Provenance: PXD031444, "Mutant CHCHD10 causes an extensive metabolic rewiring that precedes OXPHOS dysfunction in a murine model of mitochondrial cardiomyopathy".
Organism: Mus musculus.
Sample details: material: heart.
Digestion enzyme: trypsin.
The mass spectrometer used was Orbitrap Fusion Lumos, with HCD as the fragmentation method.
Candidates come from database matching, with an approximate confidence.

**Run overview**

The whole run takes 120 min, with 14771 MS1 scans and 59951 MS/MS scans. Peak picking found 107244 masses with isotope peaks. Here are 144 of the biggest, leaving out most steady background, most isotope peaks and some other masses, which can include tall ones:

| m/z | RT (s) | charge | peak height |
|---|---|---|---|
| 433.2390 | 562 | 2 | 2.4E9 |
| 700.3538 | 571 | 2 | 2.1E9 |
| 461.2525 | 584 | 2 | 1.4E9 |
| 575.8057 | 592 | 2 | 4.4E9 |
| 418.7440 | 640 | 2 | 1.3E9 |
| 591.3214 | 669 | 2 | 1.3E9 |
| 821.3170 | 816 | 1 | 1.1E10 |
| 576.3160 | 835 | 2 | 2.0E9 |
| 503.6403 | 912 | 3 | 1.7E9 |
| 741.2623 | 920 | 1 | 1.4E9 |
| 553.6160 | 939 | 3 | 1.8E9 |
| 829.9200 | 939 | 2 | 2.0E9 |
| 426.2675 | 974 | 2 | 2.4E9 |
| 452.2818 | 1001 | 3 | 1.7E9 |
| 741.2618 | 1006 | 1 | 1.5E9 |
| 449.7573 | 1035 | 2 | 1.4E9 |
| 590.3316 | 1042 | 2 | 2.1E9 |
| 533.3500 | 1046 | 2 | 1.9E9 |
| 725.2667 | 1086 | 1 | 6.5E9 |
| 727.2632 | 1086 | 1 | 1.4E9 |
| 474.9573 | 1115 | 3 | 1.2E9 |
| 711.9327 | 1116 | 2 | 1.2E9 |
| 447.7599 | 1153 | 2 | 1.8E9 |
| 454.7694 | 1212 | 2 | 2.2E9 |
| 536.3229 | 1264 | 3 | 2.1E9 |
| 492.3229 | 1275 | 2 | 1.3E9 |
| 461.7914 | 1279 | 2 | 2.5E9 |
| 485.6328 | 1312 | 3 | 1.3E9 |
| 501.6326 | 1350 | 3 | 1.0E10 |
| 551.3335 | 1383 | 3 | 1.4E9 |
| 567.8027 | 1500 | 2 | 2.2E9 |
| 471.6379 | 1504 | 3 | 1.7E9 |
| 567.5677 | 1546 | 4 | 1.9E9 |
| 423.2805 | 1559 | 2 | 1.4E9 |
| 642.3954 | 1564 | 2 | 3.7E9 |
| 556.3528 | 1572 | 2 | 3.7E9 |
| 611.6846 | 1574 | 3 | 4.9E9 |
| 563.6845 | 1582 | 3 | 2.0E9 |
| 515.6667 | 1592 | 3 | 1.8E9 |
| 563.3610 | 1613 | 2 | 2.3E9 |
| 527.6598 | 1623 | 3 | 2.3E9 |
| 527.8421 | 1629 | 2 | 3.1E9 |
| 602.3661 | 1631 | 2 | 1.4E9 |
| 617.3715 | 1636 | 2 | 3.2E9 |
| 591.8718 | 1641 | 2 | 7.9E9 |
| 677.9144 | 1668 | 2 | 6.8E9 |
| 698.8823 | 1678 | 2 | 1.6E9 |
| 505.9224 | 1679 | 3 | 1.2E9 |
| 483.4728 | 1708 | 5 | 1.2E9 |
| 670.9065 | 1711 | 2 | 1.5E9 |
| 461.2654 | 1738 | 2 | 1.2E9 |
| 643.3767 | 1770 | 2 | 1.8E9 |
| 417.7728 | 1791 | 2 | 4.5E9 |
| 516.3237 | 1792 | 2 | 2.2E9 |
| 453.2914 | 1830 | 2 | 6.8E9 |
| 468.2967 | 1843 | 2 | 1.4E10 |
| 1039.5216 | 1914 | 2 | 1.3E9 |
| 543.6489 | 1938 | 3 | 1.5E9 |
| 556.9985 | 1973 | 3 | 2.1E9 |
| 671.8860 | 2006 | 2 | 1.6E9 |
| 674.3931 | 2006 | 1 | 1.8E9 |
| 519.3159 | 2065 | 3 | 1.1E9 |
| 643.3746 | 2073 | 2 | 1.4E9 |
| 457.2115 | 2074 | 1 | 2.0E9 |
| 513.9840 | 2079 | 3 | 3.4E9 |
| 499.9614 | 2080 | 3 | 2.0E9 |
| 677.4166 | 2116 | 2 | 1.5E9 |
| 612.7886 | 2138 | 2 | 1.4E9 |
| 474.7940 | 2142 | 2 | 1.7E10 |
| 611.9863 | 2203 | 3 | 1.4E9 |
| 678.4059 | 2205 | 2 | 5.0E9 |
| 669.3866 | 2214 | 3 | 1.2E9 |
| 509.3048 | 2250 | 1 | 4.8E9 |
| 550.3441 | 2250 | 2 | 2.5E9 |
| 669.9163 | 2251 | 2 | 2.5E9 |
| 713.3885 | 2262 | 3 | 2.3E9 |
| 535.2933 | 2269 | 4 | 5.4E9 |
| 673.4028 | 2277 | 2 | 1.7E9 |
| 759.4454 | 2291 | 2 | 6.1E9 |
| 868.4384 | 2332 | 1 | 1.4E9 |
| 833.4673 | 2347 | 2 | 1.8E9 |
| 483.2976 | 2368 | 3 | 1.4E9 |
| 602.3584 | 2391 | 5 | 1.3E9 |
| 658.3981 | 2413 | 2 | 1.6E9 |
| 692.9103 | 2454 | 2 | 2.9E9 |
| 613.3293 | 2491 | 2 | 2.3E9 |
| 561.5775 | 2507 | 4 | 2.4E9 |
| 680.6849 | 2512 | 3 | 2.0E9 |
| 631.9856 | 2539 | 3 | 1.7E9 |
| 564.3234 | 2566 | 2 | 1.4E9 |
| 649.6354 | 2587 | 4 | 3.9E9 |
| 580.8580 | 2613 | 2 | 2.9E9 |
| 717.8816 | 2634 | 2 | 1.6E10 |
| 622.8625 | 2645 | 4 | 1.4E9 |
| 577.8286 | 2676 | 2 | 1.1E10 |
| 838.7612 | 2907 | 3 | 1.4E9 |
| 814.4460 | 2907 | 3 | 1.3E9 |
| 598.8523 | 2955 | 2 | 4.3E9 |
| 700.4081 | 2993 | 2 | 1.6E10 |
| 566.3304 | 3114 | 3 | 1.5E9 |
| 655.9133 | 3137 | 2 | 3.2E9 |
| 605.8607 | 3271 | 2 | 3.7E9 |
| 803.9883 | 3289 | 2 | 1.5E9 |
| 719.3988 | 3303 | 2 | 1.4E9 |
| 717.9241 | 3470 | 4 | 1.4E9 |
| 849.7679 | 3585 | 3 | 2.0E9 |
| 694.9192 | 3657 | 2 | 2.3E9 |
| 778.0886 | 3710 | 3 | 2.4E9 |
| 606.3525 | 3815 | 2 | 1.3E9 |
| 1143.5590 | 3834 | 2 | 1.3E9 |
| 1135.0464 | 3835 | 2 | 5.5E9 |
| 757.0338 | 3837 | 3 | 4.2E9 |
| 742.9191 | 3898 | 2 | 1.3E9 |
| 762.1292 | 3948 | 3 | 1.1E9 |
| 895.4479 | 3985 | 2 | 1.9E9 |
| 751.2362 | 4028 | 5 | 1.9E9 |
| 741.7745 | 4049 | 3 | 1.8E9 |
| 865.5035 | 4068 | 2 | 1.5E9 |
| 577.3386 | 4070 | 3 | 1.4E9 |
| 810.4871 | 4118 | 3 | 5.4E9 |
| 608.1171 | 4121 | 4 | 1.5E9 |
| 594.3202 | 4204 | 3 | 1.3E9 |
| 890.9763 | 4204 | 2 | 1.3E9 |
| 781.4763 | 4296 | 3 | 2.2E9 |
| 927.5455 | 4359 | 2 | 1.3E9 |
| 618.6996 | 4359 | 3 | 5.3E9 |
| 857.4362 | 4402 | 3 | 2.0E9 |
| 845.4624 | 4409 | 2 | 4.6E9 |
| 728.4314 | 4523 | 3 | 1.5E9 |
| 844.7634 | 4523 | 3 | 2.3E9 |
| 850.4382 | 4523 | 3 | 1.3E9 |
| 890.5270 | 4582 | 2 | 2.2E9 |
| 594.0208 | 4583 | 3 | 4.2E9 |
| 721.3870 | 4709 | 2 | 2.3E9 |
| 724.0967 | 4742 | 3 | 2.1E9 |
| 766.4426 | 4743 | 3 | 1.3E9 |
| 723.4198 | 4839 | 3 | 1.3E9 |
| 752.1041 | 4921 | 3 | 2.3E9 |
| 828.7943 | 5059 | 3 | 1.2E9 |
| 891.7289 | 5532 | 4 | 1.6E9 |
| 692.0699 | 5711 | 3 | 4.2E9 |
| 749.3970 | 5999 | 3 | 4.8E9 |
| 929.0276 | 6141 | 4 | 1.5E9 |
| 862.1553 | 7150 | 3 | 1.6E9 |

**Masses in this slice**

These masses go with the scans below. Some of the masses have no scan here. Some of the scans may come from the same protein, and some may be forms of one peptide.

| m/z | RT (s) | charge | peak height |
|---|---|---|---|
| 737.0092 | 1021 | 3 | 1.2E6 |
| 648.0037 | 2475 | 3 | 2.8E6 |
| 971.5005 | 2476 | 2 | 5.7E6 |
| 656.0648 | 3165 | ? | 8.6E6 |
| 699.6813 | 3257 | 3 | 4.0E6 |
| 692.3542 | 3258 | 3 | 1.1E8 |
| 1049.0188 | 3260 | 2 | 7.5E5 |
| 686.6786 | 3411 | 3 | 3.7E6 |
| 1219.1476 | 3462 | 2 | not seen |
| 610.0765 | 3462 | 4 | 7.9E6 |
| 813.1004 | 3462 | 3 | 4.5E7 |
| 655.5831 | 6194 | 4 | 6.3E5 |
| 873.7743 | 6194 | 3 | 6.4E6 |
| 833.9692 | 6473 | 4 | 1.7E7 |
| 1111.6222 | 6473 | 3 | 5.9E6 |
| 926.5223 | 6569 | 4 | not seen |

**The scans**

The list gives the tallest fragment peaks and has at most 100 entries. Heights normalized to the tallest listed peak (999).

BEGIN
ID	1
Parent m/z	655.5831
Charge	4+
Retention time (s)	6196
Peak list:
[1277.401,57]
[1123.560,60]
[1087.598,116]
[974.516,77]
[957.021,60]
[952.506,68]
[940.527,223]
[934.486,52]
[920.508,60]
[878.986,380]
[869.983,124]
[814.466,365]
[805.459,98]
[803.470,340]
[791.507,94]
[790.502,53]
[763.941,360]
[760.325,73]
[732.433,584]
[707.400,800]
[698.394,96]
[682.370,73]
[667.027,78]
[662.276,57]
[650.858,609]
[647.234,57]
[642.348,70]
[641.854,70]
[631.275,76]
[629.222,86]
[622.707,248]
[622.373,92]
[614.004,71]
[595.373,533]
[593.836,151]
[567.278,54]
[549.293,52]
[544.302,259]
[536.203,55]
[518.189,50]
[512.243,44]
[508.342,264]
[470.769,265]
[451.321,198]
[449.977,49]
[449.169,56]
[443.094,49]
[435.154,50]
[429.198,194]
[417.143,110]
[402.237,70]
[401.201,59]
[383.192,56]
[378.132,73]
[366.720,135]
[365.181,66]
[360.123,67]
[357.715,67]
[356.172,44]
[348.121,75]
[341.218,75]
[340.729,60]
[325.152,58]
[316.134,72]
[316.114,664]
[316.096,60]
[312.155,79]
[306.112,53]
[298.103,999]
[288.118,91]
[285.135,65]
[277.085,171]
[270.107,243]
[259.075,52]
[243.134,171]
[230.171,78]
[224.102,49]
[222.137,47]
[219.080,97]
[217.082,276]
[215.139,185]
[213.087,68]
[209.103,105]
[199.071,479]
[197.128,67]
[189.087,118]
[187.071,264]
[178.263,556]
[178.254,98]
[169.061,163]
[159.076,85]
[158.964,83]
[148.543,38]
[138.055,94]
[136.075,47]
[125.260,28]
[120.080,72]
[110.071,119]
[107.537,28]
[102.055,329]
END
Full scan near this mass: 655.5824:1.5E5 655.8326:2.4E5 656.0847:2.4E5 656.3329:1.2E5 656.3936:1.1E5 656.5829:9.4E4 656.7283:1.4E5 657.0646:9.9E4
Peptide call: (ac)-GSELESAM(ox)ETLINVFHAHSGK(tmtpro) (0.99)
Marked peaks: 102.055 -> Imm-E; 110.071 -> Imm-H; 120.080 -> Imm-F; 159.076 -> a2; 169.061 -> b2-H2O; 187.071 -> b2; 189.087 -> int SE-CO; 197.128 -> int TL-H2O; 199.071 -> int SE-H2O; 209.103 -> int HA; 215.139 -> int TL; 217.082 -> int SE; 219.080 -> int AM(ox); 243.134 -> int EL; 259.075 -> int M(ox)E-H2O; 277.085 -> int M(ox)E; 285.135 -> int FH; 288.118 -> a3; 298.103 -> b3-H2O; 306.112 -> int SAM(ox); 316.114 -> b3; 341.218 -> int LIN; 348.121 -> int AM(ox)E; 356.172 -> int FHA; 357.715 -> y4-H2O++; 360.123 -> int M(ox)ET-H2O; 366.720 -> y4++; 378.132 -> int M(ox)ET; 401.201 -> a4; 402.237 -> y5++; 429.198 -> b4; 435.154 -> int ESAM(ox); 449.169 -> int AM(ox)ET; 451.321 -> y1; 470.769 -> y6++; 508.342 -> y2; 544.302 -> y7++; 593.836 -> y8++; 595.373 -> y3; 641.854 -> y9-H2O++; 642.348 -> y9-NH3++; 650.858 -> y9++; 698.394 -> y10-H2O++; 707.400 -> y10++; 732.433 -> y4; 763.941 -> y11++; 803.470 -> y5; 805.459 -> y12-H2O++; 814.466 -> y12++; 869.983 -> y13-H2O++; 878.986 -> y13++; 920.508 -> y14-CH4SO++; 940.527 -> y6; 952.506 -> y14++; 1087.598 -> y7

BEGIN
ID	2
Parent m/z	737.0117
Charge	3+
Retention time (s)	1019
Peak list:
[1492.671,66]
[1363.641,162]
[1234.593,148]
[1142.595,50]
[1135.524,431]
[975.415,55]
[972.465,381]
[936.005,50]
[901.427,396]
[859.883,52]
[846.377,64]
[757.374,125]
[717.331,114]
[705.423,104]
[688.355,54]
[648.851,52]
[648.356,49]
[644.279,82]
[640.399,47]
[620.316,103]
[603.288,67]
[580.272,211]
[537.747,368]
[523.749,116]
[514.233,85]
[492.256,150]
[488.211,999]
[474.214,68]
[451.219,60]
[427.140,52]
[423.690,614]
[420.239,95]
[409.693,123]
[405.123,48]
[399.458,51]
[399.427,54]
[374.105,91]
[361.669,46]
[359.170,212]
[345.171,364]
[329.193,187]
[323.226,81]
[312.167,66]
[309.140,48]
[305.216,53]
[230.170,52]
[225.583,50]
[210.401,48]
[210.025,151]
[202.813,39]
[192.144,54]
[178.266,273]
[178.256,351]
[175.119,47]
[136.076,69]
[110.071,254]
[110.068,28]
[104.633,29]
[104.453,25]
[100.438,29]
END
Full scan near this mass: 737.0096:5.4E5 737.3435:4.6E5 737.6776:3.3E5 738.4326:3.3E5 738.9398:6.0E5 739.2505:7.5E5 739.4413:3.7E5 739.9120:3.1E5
Peptide call: (tmtpro)-DC(cam)HEEVYAGSHQYPGR (0.90)
Marked peaks: 110.071 -> Imm-H; 136.076 -> Imm-Y; 175.119 -> y1; 305.216 -> intact tag; 312.167 -> y3-NH3; 329.193 -> y3; 359.170 -> b3++; 420.239 -> b1; 423.690 -> b4++; 427.140 -> int C(cam)HE; 451.219 -> y8++; 488.211 -> b5++; 492.256 -> y4; 537.747 -> b6++; 580.272 -> b2; 603.288 -> y5-NH3; 620.316 -> y5; 717.331 -> b3; 757.374 -> y6; 846.377 -> b4; 901.427 -> y8; 972.465 -> y9; 975.415 -> b5; 1135.524 -> y10; 1234.593 -> y11; 1363.641 -> y12; 1492.671 -> y13

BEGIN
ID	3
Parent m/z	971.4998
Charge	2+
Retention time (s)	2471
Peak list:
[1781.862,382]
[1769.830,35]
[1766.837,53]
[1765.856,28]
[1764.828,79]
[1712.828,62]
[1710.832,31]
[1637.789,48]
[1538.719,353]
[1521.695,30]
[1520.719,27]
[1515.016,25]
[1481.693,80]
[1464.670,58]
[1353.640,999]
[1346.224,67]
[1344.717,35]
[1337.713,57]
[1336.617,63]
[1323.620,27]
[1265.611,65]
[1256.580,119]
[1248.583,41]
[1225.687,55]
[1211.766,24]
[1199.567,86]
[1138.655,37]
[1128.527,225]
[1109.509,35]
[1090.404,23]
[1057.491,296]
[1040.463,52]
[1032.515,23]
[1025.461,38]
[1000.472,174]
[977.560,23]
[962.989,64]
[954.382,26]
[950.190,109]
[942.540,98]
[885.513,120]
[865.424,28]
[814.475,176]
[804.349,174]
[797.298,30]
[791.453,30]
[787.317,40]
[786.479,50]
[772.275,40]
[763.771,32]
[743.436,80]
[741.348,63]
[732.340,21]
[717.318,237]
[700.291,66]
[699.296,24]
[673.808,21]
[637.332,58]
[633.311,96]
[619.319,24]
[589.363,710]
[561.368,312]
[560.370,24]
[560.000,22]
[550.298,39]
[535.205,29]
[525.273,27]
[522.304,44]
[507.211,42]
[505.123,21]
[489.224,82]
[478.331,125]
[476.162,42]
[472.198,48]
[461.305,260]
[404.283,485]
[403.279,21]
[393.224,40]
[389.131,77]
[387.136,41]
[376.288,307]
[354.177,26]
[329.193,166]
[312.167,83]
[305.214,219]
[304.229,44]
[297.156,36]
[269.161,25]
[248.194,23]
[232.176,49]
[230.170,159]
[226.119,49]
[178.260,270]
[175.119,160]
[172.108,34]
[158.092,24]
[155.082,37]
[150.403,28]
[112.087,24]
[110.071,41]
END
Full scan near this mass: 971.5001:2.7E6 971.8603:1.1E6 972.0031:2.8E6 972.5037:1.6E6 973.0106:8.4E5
Peptide call: (tmtpro)-VGQPGAAGPVSPMC(cam)PGR (0.99)
Marked peaks: 112.087 -> Imm-R-NH3; 155.082 -> int PG; 158.092 -> y1-NH3; 175.119 -> y1; 226.119 -> int QP; 297.156 -> int PGAA; 305.214 -> intact tag; 312.167 -> y3-NH3; 329.193 -> y3; 354.177 -> int QPGA; 376.288 -> a1; 389.131 -> int PMC(cam); 404.283 -> b1; 461.305 -> b2; 472.198 -> y4-NH3; 476.162 -> int SPMC(cam); 489.224 -> y4; 561.368 -> a3; 589.363 -> b3; 700.291 -> y6-NH3; 717.318 -> y6; 741.348 -> y15++; 743.436 -> b5; 786.479 -> a6; 787.317 -> y7-NH3; 804.349 -> y7; 814.475 -> b6; 885.513 -> b7; 942.540 -> b8; 962.989 -> precursor-NH3++; 1000.472 -> y9; 1040.463 -> y10-NH3; 1057.491 -> y10; 1128.527 -> y11; 1138.655 -> b10; 1199.567 -> y12; 1225.687 -> b11; 1256.580 -> y13; 1336.617 -> y14-NH3; 1353.640 -> y14; 1464.670 -> y15-NH3; 1481.693 -> y15; 1520.719 -> y16-H2O; 1521.695 -> y16-NH3; 1538.719 -> y16

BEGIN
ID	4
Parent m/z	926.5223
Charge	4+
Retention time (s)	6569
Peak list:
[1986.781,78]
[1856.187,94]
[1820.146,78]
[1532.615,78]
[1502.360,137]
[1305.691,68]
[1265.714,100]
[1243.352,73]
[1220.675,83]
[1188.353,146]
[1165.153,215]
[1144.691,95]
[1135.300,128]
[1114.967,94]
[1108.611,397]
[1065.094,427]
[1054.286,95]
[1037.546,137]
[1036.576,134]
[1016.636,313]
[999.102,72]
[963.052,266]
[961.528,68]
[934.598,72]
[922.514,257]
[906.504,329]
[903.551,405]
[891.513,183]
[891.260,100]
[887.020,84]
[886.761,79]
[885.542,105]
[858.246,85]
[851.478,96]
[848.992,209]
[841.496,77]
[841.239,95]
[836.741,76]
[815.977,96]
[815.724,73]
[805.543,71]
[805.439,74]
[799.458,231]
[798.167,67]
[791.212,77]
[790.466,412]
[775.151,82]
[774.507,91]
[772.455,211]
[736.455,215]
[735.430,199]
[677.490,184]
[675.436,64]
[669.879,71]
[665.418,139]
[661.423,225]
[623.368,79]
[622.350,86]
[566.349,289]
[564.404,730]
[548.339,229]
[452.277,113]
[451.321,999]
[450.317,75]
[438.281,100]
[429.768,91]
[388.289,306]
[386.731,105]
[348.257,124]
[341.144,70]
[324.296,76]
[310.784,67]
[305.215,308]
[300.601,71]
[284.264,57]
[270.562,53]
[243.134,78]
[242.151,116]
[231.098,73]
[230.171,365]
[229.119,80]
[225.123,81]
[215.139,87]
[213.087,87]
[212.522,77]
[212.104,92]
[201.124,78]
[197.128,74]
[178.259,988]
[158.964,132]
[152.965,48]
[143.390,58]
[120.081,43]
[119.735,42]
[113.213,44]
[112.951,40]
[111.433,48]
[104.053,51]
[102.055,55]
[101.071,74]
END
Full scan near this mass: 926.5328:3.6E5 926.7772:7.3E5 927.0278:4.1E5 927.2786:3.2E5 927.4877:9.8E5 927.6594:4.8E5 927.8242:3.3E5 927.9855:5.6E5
Peptide call: ELK(tmtpro)DLLQTELSGFLDVQK(tmtpro)DADAVDK(tmtpro) (0.99)
Marked peaks: 101.071 -> Imm-Q; 102.055 -> a1; 120.081 -> Imm-F; 201.124 -> int LS; 213.087 -> int TE-H2O; 215.139 -> a2; 225.123 -> b2-H2O; 229.119 -> int DL; 231.098 -> int TE; 242.151 -> int LQ; 243.134 -> b2; 305.215 -> intact tag; 386.731 -> b4-H2O++; 451.321 -> y1; 452.277 -> b5++; 548.339 -> y2-H2O; 566.349 -> y2; 623.368 -> b8++; 661.423 -> int LK(tmtpro)D; 665.418 -> y3; 675.436 -> b3; 735.430 -> y8++; 736.455 -> y4; 772.455 -> b4-H2O; 774.507 -> int LK(tmtpro)DL; 790.466 -> b4; 799.458 -> y9++; 848.992 -> y10++; 851.478 -> y5; 885.542 -> b5-H2O; 903.551 -> b5; 906.504 -> y11++; 922.514 -> y6; 963.052 -> y12++; 1016.636 -> b6; 1036.576 -> y13++; 1037.546 -> y7; 1065.094 -> y14++; 1108.611 -> y15++; 1144.691 -> b7; 1165.153 -> y16++; 1220.675 -> y17-H2O++

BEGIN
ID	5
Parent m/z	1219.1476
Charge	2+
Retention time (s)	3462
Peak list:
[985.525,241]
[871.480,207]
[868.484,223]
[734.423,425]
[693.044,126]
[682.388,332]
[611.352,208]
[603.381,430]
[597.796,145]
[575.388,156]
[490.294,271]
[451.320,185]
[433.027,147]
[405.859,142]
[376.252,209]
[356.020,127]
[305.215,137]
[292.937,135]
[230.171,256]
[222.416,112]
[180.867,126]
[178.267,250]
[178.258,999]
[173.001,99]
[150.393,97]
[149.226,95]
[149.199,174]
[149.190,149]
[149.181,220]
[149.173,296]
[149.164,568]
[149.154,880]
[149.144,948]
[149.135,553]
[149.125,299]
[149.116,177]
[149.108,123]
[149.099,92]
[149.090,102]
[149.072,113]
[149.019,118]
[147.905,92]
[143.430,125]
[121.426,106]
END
Peptide call: (tmtpro)-ANLMHNLGGEEVSVAC(cam)K(tmtpro) (0.99)
Marked peaks: 305.215 -> intact tag; 376.252 -> b1; 451.320 -> y1; 490.294 -> b2; 575.388 -> a3; 603.381 -> b3; 611.352 -> y2; 682.388 -> y3; 734.423 -> b4; 868.484 -> y5; 871.480 -> b5; 985.525 -> b6

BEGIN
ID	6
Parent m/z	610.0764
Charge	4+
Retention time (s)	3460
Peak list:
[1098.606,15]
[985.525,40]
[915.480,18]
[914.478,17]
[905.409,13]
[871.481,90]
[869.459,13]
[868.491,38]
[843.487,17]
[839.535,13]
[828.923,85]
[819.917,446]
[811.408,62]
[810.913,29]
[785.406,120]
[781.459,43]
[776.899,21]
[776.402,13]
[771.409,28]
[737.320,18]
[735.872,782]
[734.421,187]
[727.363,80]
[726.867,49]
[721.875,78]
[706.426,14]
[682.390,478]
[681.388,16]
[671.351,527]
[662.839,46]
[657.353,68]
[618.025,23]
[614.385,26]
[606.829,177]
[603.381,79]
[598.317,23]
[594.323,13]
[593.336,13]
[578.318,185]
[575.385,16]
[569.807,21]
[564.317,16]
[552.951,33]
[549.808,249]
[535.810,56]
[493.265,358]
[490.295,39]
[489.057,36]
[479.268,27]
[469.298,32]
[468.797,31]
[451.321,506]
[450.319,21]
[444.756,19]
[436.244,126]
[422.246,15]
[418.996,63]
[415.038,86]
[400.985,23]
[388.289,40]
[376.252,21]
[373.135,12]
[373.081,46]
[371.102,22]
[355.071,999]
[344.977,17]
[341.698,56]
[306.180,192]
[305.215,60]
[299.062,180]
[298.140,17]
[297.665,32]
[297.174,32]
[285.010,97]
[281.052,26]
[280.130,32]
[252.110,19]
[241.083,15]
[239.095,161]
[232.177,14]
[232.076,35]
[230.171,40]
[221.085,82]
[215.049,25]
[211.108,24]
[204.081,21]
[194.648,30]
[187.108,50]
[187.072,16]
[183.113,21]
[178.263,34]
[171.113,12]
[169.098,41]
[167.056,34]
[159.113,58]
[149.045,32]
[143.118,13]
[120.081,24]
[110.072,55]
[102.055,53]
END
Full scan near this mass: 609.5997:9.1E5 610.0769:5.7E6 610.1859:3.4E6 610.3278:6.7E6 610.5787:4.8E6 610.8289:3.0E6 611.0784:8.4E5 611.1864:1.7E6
Same neutral mass as scan 5, at another charge and at about the same time. The peaks in common include scan 5's b2, b3, b4, b5, b6, y1, y3 and y5.
Peptide call: (tmtpro)-ANLMHNLGGEEVSVAC(cam)K(tmtpro) (0.99)
Marked peaks: 102.055 -> Imm-E; 110.072 -> Imm-H; 143.118 -> int LG-CO; 159.113 -> int VS-CO; 169.098 -> int VS-H2O; 171.113 -> int LG; 187.072 -> int GE; 187.108 -> int VS; 204.081 -> int AC(cam)-CO; 232.076 -> int AC(cam); 252.110 -> int HN; 297.665 -> y2-NH3++; 305.215 -> intact tag; 306.180 -> y2++; 341.698 -> y3++; 373.135 -> int GGEE; 376.252 -> b1; 436.244 -> b5++; 451.321 -> y1; 490.295 -> b2; 493.265 -> b6++; 549.808 -> b7++; 569.807 -> b8-NH3++; 575.385 -> a3; 578.318 -> b8++; 594.323 -> y2-NH3; 598.317 -> b9-NH3++; 603.381 -> b3; 606.829 -> b9++; 662.839 -> b10-NH3++; 671.351 -> b10++; 682.390 -> y3; 706.426 -> a4; 726.867 -> b11-H2O++; 727.363 -> b11-NH3++; 734.421 -> b4; 735.872 -> b11++; 776.402 -> b12-H2O++; 776.899 -> b12-NH3++; 781.459 -> y4; 785.406 -> b12++; 819.917 -> b13-H2O++; 828.923 -> b13++; 843.487 -> a5; 868.491 -> y5; 869.459 -> b14-H2O++; 871.481 -> b5; 985.525 -> b6; 1098.606 -> b7

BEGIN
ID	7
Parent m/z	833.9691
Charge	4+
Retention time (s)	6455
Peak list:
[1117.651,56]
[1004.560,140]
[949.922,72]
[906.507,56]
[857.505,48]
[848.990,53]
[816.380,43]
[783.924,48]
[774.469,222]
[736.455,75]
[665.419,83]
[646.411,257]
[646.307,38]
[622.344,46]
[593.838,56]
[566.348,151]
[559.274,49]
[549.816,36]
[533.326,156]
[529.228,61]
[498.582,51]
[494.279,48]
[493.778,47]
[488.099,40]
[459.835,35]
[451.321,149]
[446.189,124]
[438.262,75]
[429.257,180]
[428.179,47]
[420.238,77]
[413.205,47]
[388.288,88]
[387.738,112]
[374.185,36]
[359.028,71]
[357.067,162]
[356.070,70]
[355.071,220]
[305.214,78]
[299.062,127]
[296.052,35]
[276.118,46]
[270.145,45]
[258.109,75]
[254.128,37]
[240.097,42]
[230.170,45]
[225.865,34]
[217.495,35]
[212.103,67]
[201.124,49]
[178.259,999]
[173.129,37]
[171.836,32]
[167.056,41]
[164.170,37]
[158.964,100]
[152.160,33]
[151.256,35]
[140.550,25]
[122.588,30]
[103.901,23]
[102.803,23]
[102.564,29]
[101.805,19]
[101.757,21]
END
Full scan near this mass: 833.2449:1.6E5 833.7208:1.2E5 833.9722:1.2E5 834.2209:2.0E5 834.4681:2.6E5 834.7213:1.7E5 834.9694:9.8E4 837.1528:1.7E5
Relative to scan 4, the neutral mass is about 370.21 Da lighter. Shared peaks include that scan's y1, y2, y3, y4, y10++ and y11++. Moved by the same mass: scan 4's b5 to 533.326 (b2 here), b6 to 646.411 (b3 here), b7 to 774.469 (b4 here).
Peptide call: (tmtpro)-DLLQTELSGFLDVQK(tmtpro)DADAVDK(tmtpro) (0.99)
Marked peaks: 258.109 -> int ADA; 305.214 -> intact tag; 420.238 -> b1; 451.321 -> y1; 533.326 -> b2; 566.348 -> y2; 646.411 -> b3; 665.419 -> y3; 736.455 -> y4; 774.469 -> b4; 848.990 -> y10++; 857.505 -> b5-H2O; 906.507 -> y11++; 1004.560 -> b6; 1117.651 -> b7

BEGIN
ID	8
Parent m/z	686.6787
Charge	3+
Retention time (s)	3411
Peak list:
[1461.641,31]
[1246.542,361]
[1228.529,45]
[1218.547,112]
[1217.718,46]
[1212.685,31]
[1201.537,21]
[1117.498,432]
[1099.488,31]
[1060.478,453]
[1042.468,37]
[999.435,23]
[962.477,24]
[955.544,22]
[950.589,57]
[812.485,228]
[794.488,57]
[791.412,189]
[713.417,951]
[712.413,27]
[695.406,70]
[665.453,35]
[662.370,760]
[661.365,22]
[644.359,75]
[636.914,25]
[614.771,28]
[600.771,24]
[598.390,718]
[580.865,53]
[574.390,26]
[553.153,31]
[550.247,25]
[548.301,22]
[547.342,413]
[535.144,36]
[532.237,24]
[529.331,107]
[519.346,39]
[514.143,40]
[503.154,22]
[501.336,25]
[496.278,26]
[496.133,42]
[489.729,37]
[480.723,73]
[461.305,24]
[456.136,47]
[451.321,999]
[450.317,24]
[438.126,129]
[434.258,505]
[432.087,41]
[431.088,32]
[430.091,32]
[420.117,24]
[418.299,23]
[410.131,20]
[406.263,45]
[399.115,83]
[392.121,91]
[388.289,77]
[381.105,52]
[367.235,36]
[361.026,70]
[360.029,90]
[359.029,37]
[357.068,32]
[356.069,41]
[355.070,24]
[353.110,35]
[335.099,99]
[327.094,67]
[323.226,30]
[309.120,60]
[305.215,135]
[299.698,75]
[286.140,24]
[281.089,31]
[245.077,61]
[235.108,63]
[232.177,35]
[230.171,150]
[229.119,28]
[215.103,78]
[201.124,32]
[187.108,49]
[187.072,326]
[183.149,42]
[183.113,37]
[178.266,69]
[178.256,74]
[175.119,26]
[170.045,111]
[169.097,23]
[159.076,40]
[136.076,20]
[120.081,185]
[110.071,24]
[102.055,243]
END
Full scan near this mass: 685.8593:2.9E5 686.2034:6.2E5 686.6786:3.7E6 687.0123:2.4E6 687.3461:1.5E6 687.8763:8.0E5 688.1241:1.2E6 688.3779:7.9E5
Peptide call: (tmtpro)-ELDEN(-nh3)GDGEVDFK(tmtpro) (0.55)
Marked peaks: 102.055 -> Imm-E; 120.081 -> Imm-F; 159.076 -> int GE-CO; 187.072 -> int GE; 187.108 -> int VD-CO; 201.124 -> int LD-CO; 215.103 -> int VD; 229.119 -> int LD; 245.077 -> int DE; 286.140 -> int GEV; 299.698 -> y2++; 305.215 -> intact tag; 327.094 -> int N(-nh3)GDG; 399.115 -> int DEN(-nh3)G; 406.263 -> a1; 434.258 -> b1; 451.321 -> y1; 519.346 -> a2; 529.331 -> b2-H2O; 547.342 -> b2; 598.390 -> y2; 644.359 -> b3-H2O; 662.370 -> b3; 695.406 -> y3-H2O; 713.417 -> y3; 791.412 -> b4; 812.485 -> y4; 1042.468 -> b7-H2O; 1060.478 -> b7; 1099.488 -> b8-H2O; 1117.498 -> b8; 1218.547 -> a9; 1228.529 -> b9-H2O; 1246.542 -> b9

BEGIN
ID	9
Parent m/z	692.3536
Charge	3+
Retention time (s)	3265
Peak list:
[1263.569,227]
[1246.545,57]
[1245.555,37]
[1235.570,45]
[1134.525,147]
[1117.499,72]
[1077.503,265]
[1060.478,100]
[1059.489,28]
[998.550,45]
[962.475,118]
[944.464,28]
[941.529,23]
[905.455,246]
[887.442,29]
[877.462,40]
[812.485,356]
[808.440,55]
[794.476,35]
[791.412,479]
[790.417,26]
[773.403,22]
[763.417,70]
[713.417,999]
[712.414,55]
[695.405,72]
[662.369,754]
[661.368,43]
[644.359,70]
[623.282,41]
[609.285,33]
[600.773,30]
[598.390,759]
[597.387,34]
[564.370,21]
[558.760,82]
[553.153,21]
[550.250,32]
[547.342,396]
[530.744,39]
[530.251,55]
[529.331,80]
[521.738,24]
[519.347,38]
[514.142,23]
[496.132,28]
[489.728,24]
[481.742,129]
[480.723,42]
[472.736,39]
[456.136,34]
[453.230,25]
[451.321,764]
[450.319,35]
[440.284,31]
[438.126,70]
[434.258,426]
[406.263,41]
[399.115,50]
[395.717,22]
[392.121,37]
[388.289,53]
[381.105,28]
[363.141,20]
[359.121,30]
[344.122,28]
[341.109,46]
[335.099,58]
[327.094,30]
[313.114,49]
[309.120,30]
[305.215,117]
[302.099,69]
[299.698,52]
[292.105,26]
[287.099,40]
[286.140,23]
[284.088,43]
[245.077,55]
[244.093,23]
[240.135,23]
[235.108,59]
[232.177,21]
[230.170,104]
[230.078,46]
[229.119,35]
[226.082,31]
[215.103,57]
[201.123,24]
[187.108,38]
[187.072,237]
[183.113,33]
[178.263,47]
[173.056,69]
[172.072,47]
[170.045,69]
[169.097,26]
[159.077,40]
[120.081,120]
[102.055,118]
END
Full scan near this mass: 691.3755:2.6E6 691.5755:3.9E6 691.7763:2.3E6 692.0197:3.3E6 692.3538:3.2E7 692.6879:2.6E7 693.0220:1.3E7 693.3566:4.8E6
Peptide call: (tmtpro)-ELDENGDGEVDFK(tmtpro) (0.99)
Marked peaks: 102.055 -> Imm-E; 120.081 -> Imm-F; 159.077 -> int GE-CO; 172.072 -> int NG; 173.056 -> int GD; 187.072 -> int GE; 187.108 -> int VD-CO; 201.123 -> int LD-CO; 215.103 -> int VD; 226.082 -> int EN-H2O; 229.119 -> int LD; 230.078 -> int GDG; 244.093 -> int EN; 245.077 -> int DE; 284.088 -> int DGE-H2O; 286.140 -> int GEV; 287.099 -> int NGD; 299.698 -> y2++; 302.099 -> int DGE; 305.215 -> intact tag; 341.109 -> int DEN-H2O; 344.122 -> int NGDG; 359.121 -> int DEN; 406.263 -> a1; 434.258 -> b1; 451.321 -> y1; 519.347 -> a2; 529.331 -> b2-H2O; 547.342 -> b2; 598.390 -> y2; 644.359 -> b3-H2O; 662.369 -> b3; 695.405 -> y3-H2O; 713.417 -> y3; 763.417 -> a4; 773.403 -> b4-H2O; 791.412 -> b4; 794.476 -> y4-H2O; 812.485 -> y4; 877.462 -> a5; 887.442 -> b5-H2O; 905.455 -> b5; 941.529 -> y5; 944.464 -> b6-H2O; 962.475 -> b6; 998.550 -> y6; 1059.489 -> b7-H2O; 1060.478 -> b7-NH3; 1077.503 -> b7; 1117.499 -> b8-NH3; 1134.525 -> b8; 1235.570 -> a9; 1245.555 -> b9-H2O; 1246.545 -> b9-NH3; 1263.569 -> b9

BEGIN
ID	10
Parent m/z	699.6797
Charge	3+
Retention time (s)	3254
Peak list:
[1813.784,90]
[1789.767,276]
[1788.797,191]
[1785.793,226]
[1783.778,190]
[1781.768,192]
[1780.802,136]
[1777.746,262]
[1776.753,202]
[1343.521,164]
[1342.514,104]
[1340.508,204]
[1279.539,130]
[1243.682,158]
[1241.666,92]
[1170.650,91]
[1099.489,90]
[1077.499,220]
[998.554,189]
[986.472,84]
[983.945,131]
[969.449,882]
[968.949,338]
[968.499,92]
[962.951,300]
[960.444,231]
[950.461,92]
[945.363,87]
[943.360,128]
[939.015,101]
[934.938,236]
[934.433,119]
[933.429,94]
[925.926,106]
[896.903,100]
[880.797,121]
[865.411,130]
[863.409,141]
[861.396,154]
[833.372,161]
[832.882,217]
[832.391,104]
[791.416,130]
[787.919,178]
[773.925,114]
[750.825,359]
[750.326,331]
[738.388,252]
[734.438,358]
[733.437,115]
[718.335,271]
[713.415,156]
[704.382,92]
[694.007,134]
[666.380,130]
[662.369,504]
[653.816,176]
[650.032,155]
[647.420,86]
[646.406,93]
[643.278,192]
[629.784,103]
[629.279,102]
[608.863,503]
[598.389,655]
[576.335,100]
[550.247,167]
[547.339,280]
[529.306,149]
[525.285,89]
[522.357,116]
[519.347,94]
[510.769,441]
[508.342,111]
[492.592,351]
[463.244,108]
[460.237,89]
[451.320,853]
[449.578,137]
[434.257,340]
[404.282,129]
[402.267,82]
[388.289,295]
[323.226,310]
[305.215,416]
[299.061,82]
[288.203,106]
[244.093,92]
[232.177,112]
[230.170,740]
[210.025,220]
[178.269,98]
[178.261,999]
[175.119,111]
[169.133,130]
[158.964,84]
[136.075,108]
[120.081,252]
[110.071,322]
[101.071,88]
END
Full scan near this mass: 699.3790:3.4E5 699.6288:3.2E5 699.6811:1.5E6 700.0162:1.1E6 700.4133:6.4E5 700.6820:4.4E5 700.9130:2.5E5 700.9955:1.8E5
Relative to scan 9, this peptide measures about 21.98 Da heavier. Recurring here: that scan's b1, b2, b3, b4, y1, y2, y3 and y6. Shifted by that mass: scan 9's b7 to 1099.489.
Peptide call: (tmtpro)-ELDENGDGEVDFK(tmtpro), carrying a sodium ion in place of a proton (+21.982 Da) at an undetermined site (0.90)
Marked peaks: 120.081 -> Imm-F; 305.215 -> intact tag; 434.257 -> b1; 451.320 -> y1; 519.347 -> a2; 547.339 -> b2; 598.389 -> y2; 653.816 -> y9++; 662.369 -> b3; 694.007 -> precursor-NH3+++; 713.415 -> y3; 718.335 -> y10++; 791.416 -> b4; 832.391 -> y12++; 998.554 -> y6; 1099.489 -> b7

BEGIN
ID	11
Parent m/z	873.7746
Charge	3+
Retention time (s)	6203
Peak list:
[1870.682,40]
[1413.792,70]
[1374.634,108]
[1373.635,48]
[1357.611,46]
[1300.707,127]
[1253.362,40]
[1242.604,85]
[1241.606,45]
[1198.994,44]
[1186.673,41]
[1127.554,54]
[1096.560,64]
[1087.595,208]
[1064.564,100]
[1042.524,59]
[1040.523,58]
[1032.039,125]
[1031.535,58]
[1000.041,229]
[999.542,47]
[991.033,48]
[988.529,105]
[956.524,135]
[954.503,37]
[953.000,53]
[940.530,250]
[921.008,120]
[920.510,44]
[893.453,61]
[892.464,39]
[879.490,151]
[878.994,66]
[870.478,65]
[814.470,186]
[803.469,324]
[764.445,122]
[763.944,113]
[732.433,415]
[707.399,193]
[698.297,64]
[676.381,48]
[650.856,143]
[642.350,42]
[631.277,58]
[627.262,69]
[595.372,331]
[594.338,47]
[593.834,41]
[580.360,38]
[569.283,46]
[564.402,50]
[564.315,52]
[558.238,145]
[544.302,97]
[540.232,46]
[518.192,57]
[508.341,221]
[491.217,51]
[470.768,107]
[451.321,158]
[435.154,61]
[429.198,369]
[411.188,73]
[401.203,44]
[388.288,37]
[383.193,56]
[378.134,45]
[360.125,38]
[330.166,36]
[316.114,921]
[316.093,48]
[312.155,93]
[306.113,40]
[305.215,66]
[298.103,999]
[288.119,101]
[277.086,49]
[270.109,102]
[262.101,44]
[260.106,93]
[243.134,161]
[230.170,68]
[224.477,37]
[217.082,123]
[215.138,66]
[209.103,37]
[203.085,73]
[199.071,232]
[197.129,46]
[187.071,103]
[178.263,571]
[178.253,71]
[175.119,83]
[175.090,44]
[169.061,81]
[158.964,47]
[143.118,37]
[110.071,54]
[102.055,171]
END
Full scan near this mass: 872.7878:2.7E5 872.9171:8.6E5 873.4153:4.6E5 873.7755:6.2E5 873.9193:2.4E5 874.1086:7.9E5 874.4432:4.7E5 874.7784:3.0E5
Same neutral mass as scan 1, at another charge and at about the same time. The peaks in common include scan 1's y7, y7++, y8++, y9++, y10++, y11++, y12++ and y13++.
Peptide call: (ac)-GSELESAM(ox)ETLINVFHAHSGK(tmtpro) (0.99)
Marked peaks: 102.055 -> Imm-E; 110.071 -> Imm-H; 169.061 -> b2-H2O; 187.071 -> b2; 197.129 -> int TL-H2O; 199.071 -> int SE-H2O; 209.103 -> int HA; 215.138 -> int TL; 217.082 -> int SE; 243.134 -> int EL; 277.086 -> int M(ox)E; 288.119 -> a3; 298.103 -> b3-H2O; 305.215 -> intact tag; 306.113 -> int SAM(ox); 312.155 -> int SEL-H2O; 316.114 -> b3; 330.166 -> int SEL; 360.125 -> int M(ox)ET-H2O; 378.134 -> int M(ox)ET; 401.203 -> a4; 411.188 -> b4-H2O; 429.198 -> b4; 435.154 -> int ESAM(ox); 451.321 -> y1; 470.768 -> y6++; 491.217 -> int M(ox)ETL; 508.341 -> y2; 540.232 -> b5-H2O; 544.302 -> y7++; 558.238 -> b5; 593.834 -> y8++; 594.338 -> y8++ 13C; 595.372 -> y3; 627.262 -> b6-H2O; 642.350 -> y9-NH3++; 650.856 -> y9++; 698.297 -> b7-H2O; 707.399 -> y10++; 732.433 -> y4; 763.944 -> y11++; 764.445 -> y11++ 13C; 803.469 -> y5; 814.470 -> y12++; 870.478 -> y13-NH3++; 878.994 -> y13++; 940.530 -> y6; 999.542 -> y16-CH4SO++; 1031.535 -> y16++; 1032.039 -> y16++ 13C; 1087.595 -> y7; 1186.673 -> y8; 1300.707 -> y9; 1413.792 -> y10

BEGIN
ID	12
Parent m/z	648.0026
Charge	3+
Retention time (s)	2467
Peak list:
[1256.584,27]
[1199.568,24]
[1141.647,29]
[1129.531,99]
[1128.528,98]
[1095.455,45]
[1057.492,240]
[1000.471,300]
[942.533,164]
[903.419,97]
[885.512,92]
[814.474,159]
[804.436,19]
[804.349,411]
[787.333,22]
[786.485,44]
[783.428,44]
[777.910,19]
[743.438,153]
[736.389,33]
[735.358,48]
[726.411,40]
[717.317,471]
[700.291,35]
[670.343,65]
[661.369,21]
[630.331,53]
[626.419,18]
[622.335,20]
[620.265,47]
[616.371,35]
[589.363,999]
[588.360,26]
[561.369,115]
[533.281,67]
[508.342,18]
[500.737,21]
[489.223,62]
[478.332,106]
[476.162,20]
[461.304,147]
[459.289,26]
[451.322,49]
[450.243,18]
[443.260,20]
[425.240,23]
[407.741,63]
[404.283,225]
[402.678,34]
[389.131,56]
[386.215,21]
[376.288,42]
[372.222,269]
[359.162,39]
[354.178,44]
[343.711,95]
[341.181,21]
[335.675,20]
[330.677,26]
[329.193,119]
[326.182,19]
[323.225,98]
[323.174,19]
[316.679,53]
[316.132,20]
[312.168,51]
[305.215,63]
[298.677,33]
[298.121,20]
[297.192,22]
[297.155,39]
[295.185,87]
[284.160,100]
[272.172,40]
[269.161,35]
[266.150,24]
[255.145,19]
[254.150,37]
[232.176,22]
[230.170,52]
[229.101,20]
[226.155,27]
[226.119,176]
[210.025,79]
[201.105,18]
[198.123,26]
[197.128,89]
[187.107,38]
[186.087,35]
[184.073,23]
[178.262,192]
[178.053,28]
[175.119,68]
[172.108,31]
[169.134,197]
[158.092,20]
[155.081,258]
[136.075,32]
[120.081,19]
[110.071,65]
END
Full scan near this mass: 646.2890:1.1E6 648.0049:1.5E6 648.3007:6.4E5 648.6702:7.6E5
The same neutral mass as scan 3, in a different charge state and at about the same time. Recurring here: scan 3's y4, y6, y7, y9, y10, y11, y12 and y13.
Peptide call: (tmtpro)-VGQPGAAGPVSPMC(cam)PGR (0.95)
Marked peaks: 155.081 -> int PG; 158.092 -> y1-NH3; 169.134 -> int PV-CO; 175.119 -> y1; 186.087 -> int GQ; 187.107 -> int VS; 197.128 -> int PV; 198.123 -> int QP-CO; 201.105 -> int PM-CO; 226.119 -> int QP; 229.101 -> int PM; 254.150 -> int GPV; 266.150 -> int PVS-H2O; 284.160 -> int PVS; 297.155 -> int PGAA; 298.121 -> int SPM-H2O; 305.215 -> intact tag; 312.168 -> y3-NH3; 316.132 -> int SPM; 329.193 -> y3; 341.181 -> int GPVS; 354.178 -> int QPGA; 359.162 -> y6++; 376.288 -> a1; 389.131 -> int PMC(cam); 402.678 -> y7++; 404.283 -> b1; 461.304 -> b2; 476.162 -> int SPMC(cam); 489.223 -> y4; 500.737 -> y9++; 561.369 -> a3; 589.363 -> b3; 620.265 -> y5; 700.291 -> y6-NH3; 717.317 -> y6; 726.411 -> b5-NH3; 743.438 -> b5; 804.349 -> y7; 814.474 -> b6; 885.512 -> b7; 903.419 -> y8; 942.533 -> b8; 1000.471 -> y9; 1057.492 -> y10; 1128.528 -> y11; 1129.531 -> y11 13C; 1199.568 -> y12; 1256.584 -> y13

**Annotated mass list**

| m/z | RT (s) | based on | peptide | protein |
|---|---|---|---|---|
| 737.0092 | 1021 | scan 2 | (tmtpro)-DC(cam)HEEVYAGSHQYPGR | Acbd3 |
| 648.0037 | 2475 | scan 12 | (tmtpro)-VGQPGAAGPVSPMC(cam)PGR | Ahsg |
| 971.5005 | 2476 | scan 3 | (tmtpro)-VGQPGAAGPVSPMC(cam)PGR | Ahsg |
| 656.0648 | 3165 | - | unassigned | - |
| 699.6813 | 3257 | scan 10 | (tmtpro)-ELDENGDGEVDFK(tmtpro) with a sodium ion in place of a proton (+21.982 Da) (unlocalised) | S100a1 |
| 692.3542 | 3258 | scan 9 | (tmtpro)-ELDENGDGEVDFK(tmtpro) | S100a1 |
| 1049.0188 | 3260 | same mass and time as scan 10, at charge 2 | (tmtpro)-ELDENGDGEVDFK(tmtpro) with a sodium ion in place of a proton (+21.982 Da) (unlocalised) | S100a1 |
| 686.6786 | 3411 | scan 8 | (tmtpro)-ELDEN(-nh3)GDGEVDFK(tmtpro) (uncertain) | S100a1, if the peptide is right |
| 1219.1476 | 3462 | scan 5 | (tmtpro)-ANLMHNLGGEEVSVAC(cam)K(tmtpro) | Ahsg |
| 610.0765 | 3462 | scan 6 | (tmtpro)-ANLMHNLGGEEVSVAC(cam)K(tmtpro) | Ahsg |
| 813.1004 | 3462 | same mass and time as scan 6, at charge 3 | (tmtpro)-ANLMHNLGGEEVSVAC(cam)K(tmtpro) | Ahsg |
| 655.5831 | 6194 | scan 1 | (ac)-GSELESAM(ox)ETLINVFHAHSGK(tmtpro) | a variant or close relative of S100a1 |
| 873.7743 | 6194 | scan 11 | (ac)-GSELESAM(ox)ETLINVFHAHSGK(tmtpro) | a variant or close relative of S100a1 |
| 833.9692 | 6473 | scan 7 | (tmtpro)-DLLQTELSGFLDVQK(tmtpro)DADAVDK(tmtpro) | S100a1 |
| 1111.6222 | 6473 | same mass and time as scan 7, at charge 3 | (tmtpro)-DLLQTELSGFLDVQK(tmtpro)DADAVDK(tmtpro) | S100a1 |
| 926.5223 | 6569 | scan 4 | ELK(tmtpro)DLLQTELSGFLDVQK(tmtpro)DADAVDK(tmtpro) | S100a1 |

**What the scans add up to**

- Scans 1, 4, 7, 9, 10 and 11: 4 peptides of Protein S100-A1 (S100a1, P56565) or of its close relatives. Scan 8 may belong here too.
- Scans 3, 5, 6 and 12: 2 peptides of Alpha-2-HS-glycoprotein (Ahsg, P29699). These scans cover residues 232-248 and 323-339 of its 345 residues.